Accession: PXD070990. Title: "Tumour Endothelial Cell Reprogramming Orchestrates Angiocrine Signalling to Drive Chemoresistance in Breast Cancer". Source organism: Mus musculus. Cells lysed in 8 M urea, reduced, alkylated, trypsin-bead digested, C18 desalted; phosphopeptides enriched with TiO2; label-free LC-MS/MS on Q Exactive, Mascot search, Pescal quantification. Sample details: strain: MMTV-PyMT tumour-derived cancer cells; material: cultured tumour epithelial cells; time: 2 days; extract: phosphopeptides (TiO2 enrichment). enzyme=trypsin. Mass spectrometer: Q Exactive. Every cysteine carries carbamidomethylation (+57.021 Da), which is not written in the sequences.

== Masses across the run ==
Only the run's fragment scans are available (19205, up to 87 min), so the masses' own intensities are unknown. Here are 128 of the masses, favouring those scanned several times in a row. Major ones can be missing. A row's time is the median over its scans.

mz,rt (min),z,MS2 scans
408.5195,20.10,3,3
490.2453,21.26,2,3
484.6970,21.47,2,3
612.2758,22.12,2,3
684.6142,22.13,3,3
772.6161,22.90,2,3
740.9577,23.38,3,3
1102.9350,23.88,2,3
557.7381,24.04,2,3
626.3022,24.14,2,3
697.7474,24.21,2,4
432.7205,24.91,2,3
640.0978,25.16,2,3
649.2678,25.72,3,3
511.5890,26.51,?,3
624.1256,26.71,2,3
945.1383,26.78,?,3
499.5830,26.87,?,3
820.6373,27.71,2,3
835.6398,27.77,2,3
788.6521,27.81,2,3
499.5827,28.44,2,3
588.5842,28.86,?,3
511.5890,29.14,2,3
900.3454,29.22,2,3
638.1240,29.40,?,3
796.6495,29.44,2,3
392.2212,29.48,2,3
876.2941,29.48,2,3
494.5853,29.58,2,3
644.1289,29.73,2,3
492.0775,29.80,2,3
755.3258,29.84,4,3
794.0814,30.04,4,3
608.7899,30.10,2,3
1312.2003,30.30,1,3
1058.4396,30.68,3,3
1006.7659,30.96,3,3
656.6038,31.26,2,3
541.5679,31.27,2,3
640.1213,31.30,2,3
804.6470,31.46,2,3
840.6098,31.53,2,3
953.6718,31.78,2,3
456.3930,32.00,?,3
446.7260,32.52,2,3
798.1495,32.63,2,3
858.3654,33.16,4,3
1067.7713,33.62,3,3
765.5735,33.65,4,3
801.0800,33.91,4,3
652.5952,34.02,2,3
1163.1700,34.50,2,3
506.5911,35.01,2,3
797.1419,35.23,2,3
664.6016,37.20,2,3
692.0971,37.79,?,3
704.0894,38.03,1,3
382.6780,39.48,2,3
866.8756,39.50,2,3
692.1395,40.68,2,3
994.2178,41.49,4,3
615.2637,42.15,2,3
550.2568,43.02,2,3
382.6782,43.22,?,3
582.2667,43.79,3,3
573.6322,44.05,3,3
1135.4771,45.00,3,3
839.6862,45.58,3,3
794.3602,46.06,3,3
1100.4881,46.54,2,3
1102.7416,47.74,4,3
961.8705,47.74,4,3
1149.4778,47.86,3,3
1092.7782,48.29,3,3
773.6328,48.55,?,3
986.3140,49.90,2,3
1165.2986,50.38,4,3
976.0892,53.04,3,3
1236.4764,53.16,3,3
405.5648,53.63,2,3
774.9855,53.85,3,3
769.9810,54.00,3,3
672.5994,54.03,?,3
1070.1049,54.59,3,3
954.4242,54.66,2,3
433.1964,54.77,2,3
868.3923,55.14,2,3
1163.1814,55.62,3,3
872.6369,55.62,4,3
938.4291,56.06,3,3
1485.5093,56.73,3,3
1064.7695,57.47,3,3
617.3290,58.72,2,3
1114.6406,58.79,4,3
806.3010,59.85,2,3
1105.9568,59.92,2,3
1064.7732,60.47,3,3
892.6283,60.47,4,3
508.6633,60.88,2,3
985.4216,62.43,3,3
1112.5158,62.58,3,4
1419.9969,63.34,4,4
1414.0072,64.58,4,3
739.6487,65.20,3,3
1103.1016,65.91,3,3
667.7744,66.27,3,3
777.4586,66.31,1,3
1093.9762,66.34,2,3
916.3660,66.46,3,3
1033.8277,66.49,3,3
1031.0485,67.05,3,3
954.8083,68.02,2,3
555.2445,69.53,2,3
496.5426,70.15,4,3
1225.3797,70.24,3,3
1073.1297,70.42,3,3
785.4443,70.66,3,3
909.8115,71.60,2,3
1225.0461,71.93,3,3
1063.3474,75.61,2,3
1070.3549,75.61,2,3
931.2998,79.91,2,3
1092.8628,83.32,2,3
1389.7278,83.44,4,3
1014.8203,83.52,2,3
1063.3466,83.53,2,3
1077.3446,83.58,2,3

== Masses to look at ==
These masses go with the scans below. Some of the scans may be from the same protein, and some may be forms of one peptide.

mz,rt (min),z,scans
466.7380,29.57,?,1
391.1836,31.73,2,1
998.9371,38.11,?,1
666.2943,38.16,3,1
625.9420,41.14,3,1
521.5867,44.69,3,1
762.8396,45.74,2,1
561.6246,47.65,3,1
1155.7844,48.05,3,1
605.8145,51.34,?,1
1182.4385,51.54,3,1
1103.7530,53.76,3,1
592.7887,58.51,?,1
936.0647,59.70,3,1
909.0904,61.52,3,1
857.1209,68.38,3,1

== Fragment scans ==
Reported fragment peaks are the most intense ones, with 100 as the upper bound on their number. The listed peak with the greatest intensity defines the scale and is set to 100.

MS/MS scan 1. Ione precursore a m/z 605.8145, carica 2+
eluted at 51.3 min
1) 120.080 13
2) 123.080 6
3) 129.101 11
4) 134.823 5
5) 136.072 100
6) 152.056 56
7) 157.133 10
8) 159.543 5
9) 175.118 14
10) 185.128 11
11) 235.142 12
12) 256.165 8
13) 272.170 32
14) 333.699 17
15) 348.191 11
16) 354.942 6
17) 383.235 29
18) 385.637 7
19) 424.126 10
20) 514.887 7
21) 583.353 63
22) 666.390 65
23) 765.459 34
Peptide: LAYVT[Phospho]PTIPR
Reliability: 0.99
Other candidates: none found
Source protein: Protein phosphatase 1 regulatory subunit 12A (Ppp1r12a, Q9DBR7)
Peak assignments: y6-H3PO4+ (666.390) | y5+ (583.353) | y7-H3PO4+ (765.459) | y2+ (272.170) | y7-H3PO4++ (383.235) | y6-H3PO4++ (333.699) | y1+ (175.118) | b2+ (185.128) | b3+ (348.191) | a2+ (157.133)

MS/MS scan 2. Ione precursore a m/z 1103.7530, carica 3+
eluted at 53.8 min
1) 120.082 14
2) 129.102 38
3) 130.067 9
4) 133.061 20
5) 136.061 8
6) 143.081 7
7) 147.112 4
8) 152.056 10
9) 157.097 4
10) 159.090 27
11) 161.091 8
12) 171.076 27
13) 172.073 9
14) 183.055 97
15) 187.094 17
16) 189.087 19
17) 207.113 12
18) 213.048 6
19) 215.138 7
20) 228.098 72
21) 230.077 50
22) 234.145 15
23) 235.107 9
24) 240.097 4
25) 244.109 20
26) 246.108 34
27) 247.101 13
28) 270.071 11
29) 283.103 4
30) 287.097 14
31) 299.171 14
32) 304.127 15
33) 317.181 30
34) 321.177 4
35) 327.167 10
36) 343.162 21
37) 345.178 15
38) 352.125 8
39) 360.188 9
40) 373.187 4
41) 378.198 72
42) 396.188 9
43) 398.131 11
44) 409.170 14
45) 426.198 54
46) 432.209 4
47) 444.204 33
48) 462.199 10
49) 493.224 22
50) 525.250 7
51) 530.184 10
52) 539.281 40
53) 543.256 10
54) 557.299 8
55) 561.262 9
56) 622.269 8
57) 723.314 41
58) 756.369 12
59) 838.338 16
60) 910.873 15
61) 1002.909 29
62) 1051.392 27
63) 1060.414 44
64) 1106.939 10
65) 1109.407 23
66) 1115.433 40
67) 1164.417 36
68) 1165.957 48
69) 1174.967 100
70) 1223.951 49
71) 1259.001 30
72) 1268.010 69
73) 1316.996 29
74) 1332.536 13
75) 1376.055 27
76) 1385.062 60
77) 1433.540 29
Peptide: STGVSFWTQDS[Phospho]DENEQERQS[Phospho]DTEDGSSK
Reliability: 0.95
Other candidates: none found
Source protein: Protein phosphatase 1 regulatory subunit 12A (Ppp1r12a, Q9DBR7)
Peak assignments: b3-H2O+ (228.098) | y4+ (378.198) | y21-H3PO4++ (1223.951) | y7+ (723.314) | y1-H2O+ (129.102) | b3+ (246.108) | a4+ (317.181) | y22-H3PO4++ (1316.996) | b2-H2O+ (171.076) | immonium W (159.090) | y19-H3PO4++ (1109.407) | y5+ (493.224) | b2+ (189.087) | y8+ (838.338) | y16-H3PO4++ (910.873) | b4+ (345.178) | y2+ (234.145) | immonium F (120.082) | b4-H2O+ (327.167) | b6-H2O+ (561.262) | y4-H2O+ (360.188) | y3++ (161.091) | y6+ (622.269) | y3+ (321.177) | y1+ (147.112) | b5+ (432.209)

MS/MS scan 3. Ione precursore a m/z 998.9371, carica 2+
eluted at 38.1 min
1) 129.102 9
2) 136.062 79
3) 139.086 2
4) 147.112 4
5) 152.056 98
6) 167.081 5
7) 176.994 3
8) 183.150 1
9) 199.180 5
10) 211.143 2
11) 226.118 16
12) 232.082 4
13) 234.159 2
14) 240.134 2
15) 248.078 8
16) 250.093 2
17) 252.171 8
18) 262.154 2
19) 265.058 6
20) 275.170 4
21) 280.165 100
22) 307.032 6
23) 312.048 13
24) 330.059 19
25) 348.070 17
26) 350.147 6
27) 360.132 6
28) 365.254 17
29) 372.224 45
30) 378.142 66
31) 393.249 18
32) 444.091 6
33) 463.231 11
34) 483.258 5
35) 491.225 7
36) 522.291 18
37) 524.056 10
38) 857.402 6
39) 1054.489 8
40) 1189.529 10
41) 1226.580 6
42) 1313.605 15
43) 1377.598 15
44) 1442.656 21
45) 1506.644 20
Peptide: S[Phospho]PLIESTANM[Oxidation]ENNQPQK
Reliability: 0.99
Other candidates: none found
Source protein: Protein phosphatase 1 regulatory subunit 12A (Ppp1r12a, Q9DBR7)
Peak assignments: b3-H3PO4+ (280.165) | b3+ (378.142) | y3+ (372.224) | y13-CH4SO+ (1442.656) | y13+ (1506.644) | b4-H3PO4+ (393.249) | b5-H3PO4+ (522.291) | internal QP (226.118) | y12+ (1377.598) | y12-CH4SO+ (1313.605) | a4+ (463.231) | y10+ (1189.529) | y1-H2O+ (129.102) | y9-CH4SO+ (1054.489) | b4+ (491.225) | y11-CH4SO+ (1226.580) | b3-H2O+ (360.132) | y7+ (857.402) | b2+ (265.058) | a3+ (350.147) | y4-NH3+ (483.258) | b2-H3PO4+ (167.081) | y2+ (275.170) | y1+ (147.112) | internal PL (211.143) | internal PL-CO (183.150)

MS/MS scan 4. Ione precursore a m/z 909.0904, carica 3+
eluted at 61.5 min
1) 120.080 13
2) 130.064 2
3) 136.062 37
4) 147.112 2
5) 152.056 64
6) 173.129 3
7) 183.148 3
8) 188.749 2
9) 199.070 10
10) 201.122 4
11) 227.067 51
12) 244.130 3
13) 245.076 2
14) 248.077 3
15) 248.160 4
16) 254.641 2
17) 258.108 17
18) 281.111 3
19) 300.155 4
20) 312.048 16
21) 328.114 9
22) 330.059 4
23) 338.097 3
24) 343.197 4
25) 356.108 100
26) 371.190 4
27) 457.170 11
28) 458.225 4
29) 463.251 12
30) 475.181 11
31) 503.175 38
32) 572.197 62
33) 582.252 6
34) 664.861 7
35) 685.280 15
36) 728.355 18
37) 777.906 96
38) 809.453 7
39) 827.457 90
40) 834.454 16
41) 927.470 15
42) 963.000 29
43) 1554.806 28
Peptide: [Acetyl]-S[Phospho]DEFSLADALPEQSSAKPPAVTNTK
Reliability: 0.98
Other candidates: none found
Source protein: MAPK-interacting and spindle-stabilizing protein-like (Mapk1ip1l, Q8BH93)
Peak assignments: b3-H3PO4+ (356.108) | y15++ (777.906) | y8+ (827.457) | b2-H3PO4+ (227.067) | b4-H3PO4+ (503.175) | y19++ (963.000) | y15+ (1554.806) | internal EQ (258.108) | y16++ (834.454) | y18++ (927.470) | immonium F (120.080) | y4+ (463.251) | y8-H2O+ (809.453) | y13++ (664.861) | y2+ (248.160) | internal LADA (371.190) | internal SL (201.122) | internal LAD (300.155) | internal SL-CO (173.129) | y1+ (147.112) | internal DE (245.076)

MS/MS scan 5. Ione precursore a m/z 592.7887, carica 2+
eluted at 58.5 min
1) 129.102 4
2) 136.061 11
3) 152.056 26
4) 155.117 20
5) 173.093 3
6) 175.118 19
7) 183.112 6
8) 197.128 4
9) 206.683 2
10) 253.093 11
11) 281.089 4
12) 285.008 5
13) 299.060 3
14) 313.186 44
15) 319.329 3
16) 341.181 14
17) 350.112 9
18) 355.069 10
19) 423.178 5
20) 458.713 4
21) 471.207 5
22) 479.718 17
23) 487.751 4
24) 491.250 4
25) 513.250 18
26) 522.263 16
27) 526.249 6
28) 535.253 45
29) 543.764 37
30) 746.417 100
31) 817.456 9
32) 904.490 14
Peptide: S[Phospho]ISAPVIFDR
Reliability: 0.90
Other candidates: none found
Source protein: Sorting nexin-2 (Snx2, Q9CWK8)
Peak assignments: y6+ (746.417) | y1+ (175.118) | y8+ (904.490) | b4-H3PO4+ (341.181) | a2+ (253.093) | y7+ (817.456) | b3-H2O+ (350.112) | b2-H3PO4+ (183.112) | b2+ (281.089)

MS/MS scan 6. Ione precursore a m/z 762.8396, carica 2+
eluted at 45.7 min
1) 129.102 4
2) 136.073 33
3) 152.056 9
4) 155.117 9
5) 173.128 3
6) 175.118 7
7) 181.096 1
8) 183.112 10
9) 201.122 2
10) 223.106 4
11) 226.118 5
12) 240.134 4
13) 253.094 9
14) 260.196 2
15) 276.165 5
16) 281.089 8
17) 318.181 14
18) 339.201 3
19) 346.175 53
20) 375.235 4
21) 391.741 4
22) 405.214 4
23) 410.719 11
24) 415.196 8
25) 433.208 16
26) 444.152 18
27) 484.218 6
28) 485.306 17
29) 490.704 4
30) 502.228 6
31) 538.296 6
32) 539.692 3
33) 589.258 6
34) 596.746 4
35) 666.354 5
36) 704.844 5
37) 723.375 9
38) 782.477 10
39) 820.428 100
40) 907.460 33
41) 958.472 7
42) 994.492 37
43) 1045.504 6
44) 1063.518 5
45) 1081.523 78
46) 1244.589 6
Peptide: S[Phospho]LYSSSPGGAYVTR
Reliability: 0.99
Other candidates: none found
Source protein: Vimentin (Vim, P20152)
Peak assignments: y8+ (820.428) | y11+ (1081.523) | b3-H3PO4+ (346.175) | y10+ (994.492) | y9+ (907.460) | immonium Y (136.073) | b3+ (444.152) | b4-H3PO4+ (433.208) | y8++ (410.719) | b2-H3PO4+ (183.112) | y7+ (723.375) | a2+ (253.094) | b2+ (281.089) | y1+ (175.118) | y12+ (1244.589) | y4+ (538.296) | y6+ (666.354) | y11-H2O+ (1063.518) | y2+ (276.165) | y3+ (375.235) | internal VT-CO (173.128) | internal VT (201.122)

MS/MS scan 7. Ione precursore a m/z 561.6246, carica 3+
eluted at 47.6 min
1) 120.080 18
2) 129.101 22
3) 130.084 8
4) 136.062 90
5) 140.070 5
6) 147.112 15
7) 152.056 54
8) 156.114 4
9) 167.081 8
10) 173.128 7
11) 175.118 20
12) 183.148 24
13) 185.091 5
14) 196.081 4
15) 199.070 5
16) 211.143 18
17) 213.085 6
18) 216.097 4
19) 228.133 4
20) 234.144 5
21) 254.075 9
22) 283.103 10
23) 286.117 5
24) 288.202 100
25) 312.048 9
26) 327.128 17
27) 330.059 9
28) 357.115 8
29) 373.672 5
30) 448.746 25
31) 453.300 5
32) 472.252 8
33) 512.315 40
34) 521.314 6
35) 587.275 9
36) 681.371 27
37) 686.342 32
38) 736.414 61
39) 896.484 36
Peptide: ETNLESLPLVDTHSK
Reliability: 0.90
Other candidates: none found
Source protein: Vimentin (Vim, P20152)
Peak assignments: y8+ (896.484) | y6+ (686.342) | y8++ (448.746) | y1-H2O+ (129.101) | b3-H2O+ (327.128) | y1+ (147.112) | b5+ (587.275) | y4+ (472.252) | y1-NH3+ (130.084) | b2-H2O+ (213.085) | y2+ (234.144)

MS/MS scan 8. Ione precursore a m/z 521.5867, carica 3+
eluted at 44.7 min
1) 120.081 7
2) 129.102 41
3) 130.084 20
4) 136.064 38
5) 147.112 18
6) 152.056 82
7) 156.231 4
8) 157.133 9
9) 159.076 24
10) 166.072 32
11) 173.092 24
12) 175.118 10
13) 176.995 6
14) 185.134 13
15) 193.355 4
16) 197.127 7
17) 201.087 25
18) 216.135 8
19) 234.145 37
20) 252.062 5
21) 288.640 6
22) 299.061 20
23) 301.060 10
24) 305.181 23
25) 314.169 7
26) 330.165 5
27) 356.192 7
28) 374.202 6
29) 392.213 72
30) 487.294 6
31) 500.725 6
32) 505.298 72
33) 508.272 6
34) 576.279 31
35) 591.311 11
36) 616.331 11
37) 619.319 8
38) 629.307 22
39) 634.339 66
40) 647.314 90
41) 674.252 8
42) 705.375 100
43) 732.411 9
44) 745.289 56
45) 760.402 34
Peptide: KTGS[Phospho]YGALAEISASK
Reliability: 0.75
Other candidates: KT[Phospho]GSYGALAEISASK (prob. 0.25)
The fragments leave the site open.
Source protein: Protein phosphatase 1 regulatory subunit 12A (Ppp1r12a, Q9DBR7)
Peak assignments for the first candidate: y7+ (705.375) | b7-H3PO4+ (647.314) | y4+ (392.213) | y5+ (505.298) | y6+ (634.339) | b7+ (745.289) | y1-H2O+ (129.102) | y2+ (234.145) | b8-H3PO4+ (760.402) | b6-H3PO4+ (576.279) | internal AE (201.087) | internal AE-CO (173.092) | internal TG (159.076) | y3+ (305.181) | y1-NH3+ (130.084) | y1+ (147.112) | y6-H2O+ (616.331) | y2-H2O+ (216.135) | b6+ (674.252) | internal LAE (314.169) | b4-H3PO4+ (356.192) | y4-H2O+ (374.202) | b6-H3PO4++ (288.640) | internal EIS (330.165)

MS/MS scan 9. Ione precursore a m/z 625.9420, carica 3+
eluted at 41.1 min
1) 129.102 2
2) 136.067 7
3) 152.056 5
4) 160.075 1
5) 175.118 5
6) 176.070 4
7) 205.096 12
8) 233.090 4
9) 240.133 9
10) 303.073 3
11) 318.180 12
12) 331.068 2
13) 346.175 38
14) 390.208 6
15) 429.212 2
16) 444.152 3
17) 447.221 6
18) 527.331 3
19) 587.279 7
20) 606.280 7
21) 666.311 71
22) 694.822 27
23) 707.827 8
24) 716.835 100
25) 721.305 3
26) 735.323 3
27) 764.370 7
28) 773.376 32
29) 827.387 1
Peptide: S[Phospho]YLTPVRDEESESQR
Reliability: 0.99
Other candidates: none found
Source protein: Protein phosphatase 1 regulatory subunit 12A (Ppp1r12a, Q9DBR7)
Peak assignments: y12++ (716.835) | y11++ (666.311) | b3-H3PO4+ (346.175) | y13++ (773.376) | b12-H3PO4++ (694.822) | y12-H2O++ (707.827) | y13-H2O++ (764.370) | y5+ (606.280) | b4-H3PO4+ (447.221) | y3+ (390.208) | y1+ (175.118) | b2-H3PO4+ (233.090) | b3+ (444.152) | y6+ (735.323) | a2+ (303.073) | b2+ (331.068)

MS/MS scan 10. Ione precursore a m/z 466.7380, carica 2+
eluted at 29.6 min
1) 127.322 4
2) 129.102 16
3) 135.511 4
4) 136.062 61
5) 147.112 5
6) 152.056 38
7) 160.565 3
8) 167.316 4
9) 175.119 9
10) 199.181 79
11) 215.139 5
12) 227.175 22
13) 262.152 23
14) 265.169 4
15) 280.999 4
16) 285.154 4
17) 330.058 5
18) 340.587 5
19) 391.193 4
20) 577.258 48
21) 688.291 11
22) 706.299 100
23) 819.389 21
Peptide: LLEGEESR
Reliability: 0.95
Other candidates: none found
Source protein: Vimentin (Vim, P20152) (or a close relative)
Peak assignments: y6+ (706.299) | a2+ (199.181) | y5+ (577.258) | y2+ (262.152) | b2+ (227.175) | y7+ (819.389) | y6-H2O+ (688.291) | y1+ (175.119) | y3+ (391.193)

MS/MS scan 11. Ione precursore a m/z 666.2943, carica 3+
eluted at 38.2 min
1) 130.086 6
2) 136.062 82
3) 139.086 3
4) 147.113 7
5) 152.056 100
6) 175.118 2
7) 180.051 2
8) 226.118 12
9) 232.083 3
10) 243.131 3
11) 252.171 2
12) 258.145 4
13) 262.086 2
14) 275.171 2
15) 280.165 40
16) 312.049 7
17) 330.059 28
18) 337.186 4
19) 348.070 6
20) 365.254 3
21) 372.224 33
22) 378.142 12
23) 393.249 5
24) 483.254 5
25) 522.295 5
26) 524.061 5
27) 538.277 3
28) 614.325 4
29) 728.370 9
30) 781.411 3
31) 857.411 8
Same neutral mass as scan 3, in a different charge state and at about the same time. Recurring here: scan 3's b3+, y1+, y2+, y3+ and y7+.
Peptide: S[Phospho]PLIESTANM[Oxidation]ENNQPQK
Reliability: 0.99
Other candidates: none found
Source protein: Protein phosphatase 1 regulatory subunit 12A (Ppp1r12a, Q9DBR7)
Peak assignments: b3-H3PO4+ (280.165) | y3+ (372.224) | b3+ (378.142) | y6+ (728.370) | y7+ (857.411) | y1+ (147.113) | y1-NH3+ (130.086) | y4-NH3+ (483.254) | b5-H3PO4+ (522.295) | b4-H3PO4+ (393.249) | y5+ (614.325) | y2-NH3+ (258.145) | b8-H3PO4+ (781.411) | y2+ (275.171)

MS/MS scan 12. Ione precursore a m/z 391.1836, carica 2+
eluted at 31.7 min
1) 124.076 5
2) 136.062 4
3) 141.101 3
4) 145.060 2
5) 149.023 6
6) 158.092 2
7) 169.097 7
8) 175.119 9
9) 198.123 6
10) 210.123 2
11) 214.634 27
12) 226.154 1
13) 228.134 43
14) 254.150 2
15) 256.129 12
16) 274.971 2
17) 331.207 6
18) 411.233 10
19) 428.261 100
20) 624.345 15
Peptide: SS[Phospho]VPGVR
Reliability: 0.50
Other candidates: S[Phospho]SVPGVR (prob. 0.40)
The fragments leave the site open.
Source protein: Vimentin (Vim, P20152)
Peak assignments for the first candidate: y4+ (428.261) | y4++ (214.634) | b3-H3PO4+ (256.129) | y4-NH3+ (411.233) | y1+ (175.119) | y3+ (331.207) | internal VPG (254.150) | y1-NH3+ (158.092)

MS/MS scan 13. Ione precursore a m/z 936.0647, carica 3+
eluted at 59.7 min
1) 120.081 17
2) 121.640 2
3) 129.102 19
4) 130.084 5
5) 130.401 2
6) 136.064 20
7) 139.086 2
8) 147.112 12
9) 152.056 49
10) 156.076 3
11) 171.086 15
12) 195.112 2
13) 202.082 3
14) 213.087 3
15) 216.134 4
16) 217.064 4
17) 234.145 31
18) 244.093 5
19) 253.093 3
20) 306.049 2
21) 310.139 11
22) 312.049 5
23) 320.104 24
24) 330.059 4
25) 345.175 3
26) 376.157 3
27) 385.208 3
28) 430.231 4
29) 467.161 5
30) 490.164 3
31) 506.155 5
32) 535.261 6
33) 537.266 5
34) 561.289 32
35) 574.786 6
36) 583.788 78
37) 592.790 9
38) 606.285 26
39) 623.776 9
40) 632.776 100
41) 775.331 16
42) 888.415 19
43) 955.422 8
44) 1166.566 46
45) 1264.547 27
Peptide: LGVDQM[Oxidation]DLFGDM[Oxidation]STPPDLNS[Phospho]PTESK
Reliability: 0.90
Other candidates: none found
Source protein: Disabled homolog 2 (Dab2, P98078)
Peak assignments: y11++ (632.776) | y11-H3PO4++ (583.788) | y11-H3PO4+ (1166.566) | y5+ (561.289) | y2+ (234.145) | y11+ (1264.547) | b8+ (888.415) | y1-H2O+ (129.102) | immonium F (120.081) | b7+ (775.331) | y1+ (147.112) | internal PPD (310.139) | y11-H2O++ (623.776) | y8+ (955.422) | y10-H3PO4++ (535.261) | internal DQ (244.093) | internal DQM[Oxidation]D (506.155) | internal PPDLN (537.266) | internal FGDM[Oxidation] (467.161) | y1-NH3+ (130.084) | y2-H2O+ (216.134) | y3-H2O+ (345.175) | internal PD (213.087) | b4+ (385.208) | internal M[Oxidation]DL (376.157) | internal PP (195.112)

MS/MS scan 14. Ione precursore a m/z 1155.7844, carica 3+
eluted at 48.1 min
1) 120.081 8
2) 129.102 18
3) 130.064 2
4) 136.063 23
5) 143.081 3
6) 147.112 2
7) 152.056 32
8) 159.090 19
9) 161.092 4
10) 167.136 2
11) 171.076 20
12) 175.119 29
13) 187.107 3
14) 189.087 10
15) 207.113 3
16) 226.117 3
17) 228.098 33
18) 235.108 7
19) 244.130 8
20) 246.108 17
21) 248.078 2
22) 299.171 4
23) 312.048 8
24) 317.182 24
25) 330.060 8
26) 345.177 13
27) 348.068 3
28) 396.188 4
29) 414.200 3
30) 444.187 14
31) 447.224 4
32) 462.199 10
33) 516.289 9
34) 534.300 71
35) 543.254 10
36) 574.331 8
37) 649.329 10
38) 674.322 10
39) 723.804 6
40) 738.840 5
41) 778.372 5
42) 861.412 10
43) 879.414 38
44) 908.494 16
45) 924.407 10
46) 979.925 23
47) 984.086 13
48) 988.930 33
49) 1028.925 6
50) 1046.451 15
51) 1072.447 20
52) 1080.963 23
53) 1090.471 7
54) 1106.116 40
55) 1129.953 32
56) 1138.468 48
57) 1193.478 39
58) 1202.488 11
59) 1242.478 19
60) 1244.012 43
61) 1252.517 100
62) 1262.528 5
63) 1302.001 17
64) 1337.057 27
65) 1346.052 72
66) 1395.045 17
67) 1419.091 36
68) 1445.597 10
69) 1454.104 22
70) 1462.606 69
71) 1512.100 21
Against scan 2, the neutral mass is about 156.09 Da heavier. Recurring here: scan 2's b2+, b3+ and b4+. Moved by the same mass: that scan's y4+ to 534.300 (y5+ here), y5+ to 649.329 (y6+ here), y6+ to 778.372 (y7+ here), y7+ to 879.414 (y8+ here).
Peptide: STGVSFWTQDS[Phospho]DENEQERQS[Phospho]DTEDGSSKR
Reliability: 0.85
Other candidates: STGVSFWT[Phospho]QDSDENEQERQS[Phospho]DTEDGSSKR (prob. 0.10)
The fragments leave the site open.
Source protein: Protein phosphatase 1 regulatory subunit 12A (Ppp1r12a, Q9DBR7)
Peak assignments for the first candidate: y5+ (534.300) | y8+ (879.414) | b3-H2O+ (228.098) | y17-H3PO4++ (988.930) | y19-H3PO4++ (1129.953) | y1+ (175.119) | a4+ (317.182) | y25-H3PO4++ (1512.100) | b2-H2O+ (171.076) | immonium W (159.090) | b3+ (246.108) | y23-H3PO4++ (1395.045) | y22-H3PO4++ (1302.001) | y18-H3PO4++ (1046.451) | b4+ (345.177) | b2+ (189.087) | y6+ (649.329) | y12+ (1445.597) | y16-H3PO4++ (924.407) | y8-H2O+ (861.412) | y12-H3PO4++ (674.322) | internal EQER (543.254) | y5-H2O+ (516.289) | immonium F (120.081) | internal GVS (244.130) | y7+ (778.372) | y13-H3PO4++ (738.840) | a2+ (161.092) | b5-H2O+ (414.200) | internal GVS-H2O (226.117)

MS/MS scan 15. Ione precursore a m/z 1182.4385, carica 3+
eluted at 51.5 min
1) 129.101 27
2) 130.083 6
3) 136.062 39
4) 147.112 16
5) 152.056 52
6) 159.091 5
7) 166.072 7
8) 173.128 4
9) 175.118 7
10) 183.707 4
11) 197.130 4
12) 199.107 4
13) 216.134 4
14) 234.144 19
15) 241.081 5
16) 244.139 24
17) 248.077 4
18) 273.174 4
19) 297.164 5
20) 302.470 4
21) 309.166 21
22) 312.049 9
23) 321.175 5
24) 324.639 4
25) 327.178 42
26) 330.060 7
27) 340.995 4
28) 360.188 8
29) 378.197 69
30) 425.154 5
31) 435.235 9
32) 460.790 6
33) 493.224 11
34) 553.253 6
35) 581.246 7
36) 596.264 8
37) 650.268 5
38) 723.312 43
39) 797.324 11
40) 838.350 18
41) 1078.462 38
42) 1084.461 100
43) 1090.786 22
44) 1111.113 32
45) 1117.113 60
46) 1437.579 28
Peptide: RS[Phospho]TGVS[Phospho]FWTQDSDENEQERQS[Phospho]DTEDGSSK
Reliability: 0.25
Other candidates: RST[Phospho]GVS[Phospho]FWTQDSDENEQERQS[Phospho]DTEDGSSK (prob. 0.25); RS[Phospho]TGVS[Phospho]FWTQDS[Phospho]DENEQERQSDTEDGSSK (prob. 0.10); RST[Phospho]GVS[Phospho]FWTQDS[Phospho]DENEQERQSDTEDGSSK (prob. 0.10)
The fragments leave the site open.
Source protein: Protein phosphatase 1 regulatory subunit 12A (Ppp1r12a, Q9DBR7), if the peptide is right
Peak assignments for the first candidate: b9-H3PO4+ (1084.461) | y4+ (378.197) | y7+ (723.312) | b3-H3PO4+ (327.178) | y1-H2O+ (129.101) | y2+ (234.144) | y8+ (838.350) | y1+ (147.112) | y5+ (493.224) | b7-H3PO4+ (797.324) | y4-H2O+ (360.188) | y11-H3PO4++ (596.264) | b5+ (581.246) | b6-H3PO4+ (650.268) | immonium W (159.091) | b3+ (425.154) | y3+ (321.175) | y2-H2O+ (216.134)

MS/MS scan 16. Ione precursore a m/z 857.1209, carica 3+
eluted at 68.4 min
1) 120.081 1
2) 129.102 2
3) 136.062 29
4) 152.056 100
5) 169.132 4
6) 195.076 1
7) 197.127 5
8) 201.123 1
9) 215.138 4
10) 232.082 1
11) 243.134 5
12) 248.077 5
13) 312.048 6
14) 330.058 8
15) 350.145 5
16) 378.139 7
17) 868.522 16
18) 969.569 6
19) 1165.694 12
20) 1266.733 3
Peptide: ELILSSEPS[Phospho]PAVTPVTPTTLIAPR
Reliability: 0.40
Other candidates: ELILS[Phospho]SEPSPAVTPVTPTTLIAPR (prob. 0.10); ELILSS[Phospho]EPSPAVTPVTPTTLIAPR (prob. 0.10)
The fragments leave the site open.
Source protein: Sorting nexin-2 (Snx2, Q9CWK8), if the peptide is right
Peak assignments for the first candidate: y8+ (868.522) | y11+ (1165.694) | y9+ (969.569) | b2+ (243.134) | a2+ (215.138) | y12+ (1266.733)

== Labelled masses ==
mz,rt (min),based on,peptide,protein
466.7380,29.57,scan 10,LLEGEESR,Vim (or a close relative)
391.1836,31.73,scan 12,SS[Phospho]VPGVR (site uncertain),Vim
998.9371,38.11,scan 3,S[Phospho]PLIESTANM[Oxidation]ENNQPQK,Ppp1r12a
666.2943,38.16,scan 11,S[Phospho]PLIESTANM[Oxidation]ENNQPQK,Ppp1r12a
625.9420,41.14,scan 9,S[Phospho]YLTPVRDEESESQR,Ppp1r12a
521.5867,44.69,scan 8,KTGS[Phospho]YGALAEISASK (site uncertain),Ppp1r12a
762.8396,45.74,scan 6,S[Phospho]LYSSSPGGAYVTR,Vim
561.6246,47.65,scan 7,ETNLESLPLVDTHSK,Vim
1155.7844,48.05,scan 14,STGVSFWTQDS[Phospho]DENEQERQS[Phospho]DTEDGSSKR (site uncertain),Ppp1r12a
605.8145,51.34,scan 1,LAYVT[Phospho]PTIPR,Ppp1r12a
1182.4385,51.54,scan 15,RS[Phospho]TGVS[Phospho]FWTQDSDENEQERQS[Phospho]DTEDGSSK (only a guess),"Ppp1r12a, if the peptide is right"
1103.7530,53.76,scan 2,STGVSFWTQDS[Phospho]DENEQERQS[Phospho]DTEDGSSK,Ppp1r12a
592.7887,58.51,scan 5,S[Phospho]ISAPVIFDR,Snx2
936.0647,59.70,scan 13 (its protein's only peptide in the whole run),LGVDQM[Oxidation]DLFGDM[Oxidation]STPPDLNS[Phospho]PTESK,Dab2 (rests on one peptide)
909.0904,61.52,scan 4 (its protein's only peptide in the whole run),[Acetyl]-S[Phospho]DEFSLADALPEQSSAKPPAVTNTK,Mapk1ip1l (rests on one peptide)
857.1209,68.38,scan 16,ELILSSEPS[Phospho]PAVTPVTPTTLIAPR (only a guess),"Snx2, if the peptide is right"

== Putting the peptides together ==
- Scans 1, 2, 3, 8, 9, 11 and 14: 6 peptides of Protein phosphatase 1 regulatory subunit 12A (Ppp1r12a, Q9DBR7). These scans cover residues 299-315, 442-456, 494-503, 666-680 and 851-879 of its 1029 residues. Scan 15 may belong here too.
- Scans 6, 7, 10 and 12: 4 peptides of Vimentin (Vim, P20152). These scans cover residues 51-64, 72-78, 403-410 and 425-439 of its 466 residues. 1 of the peptides could also come from a close relative.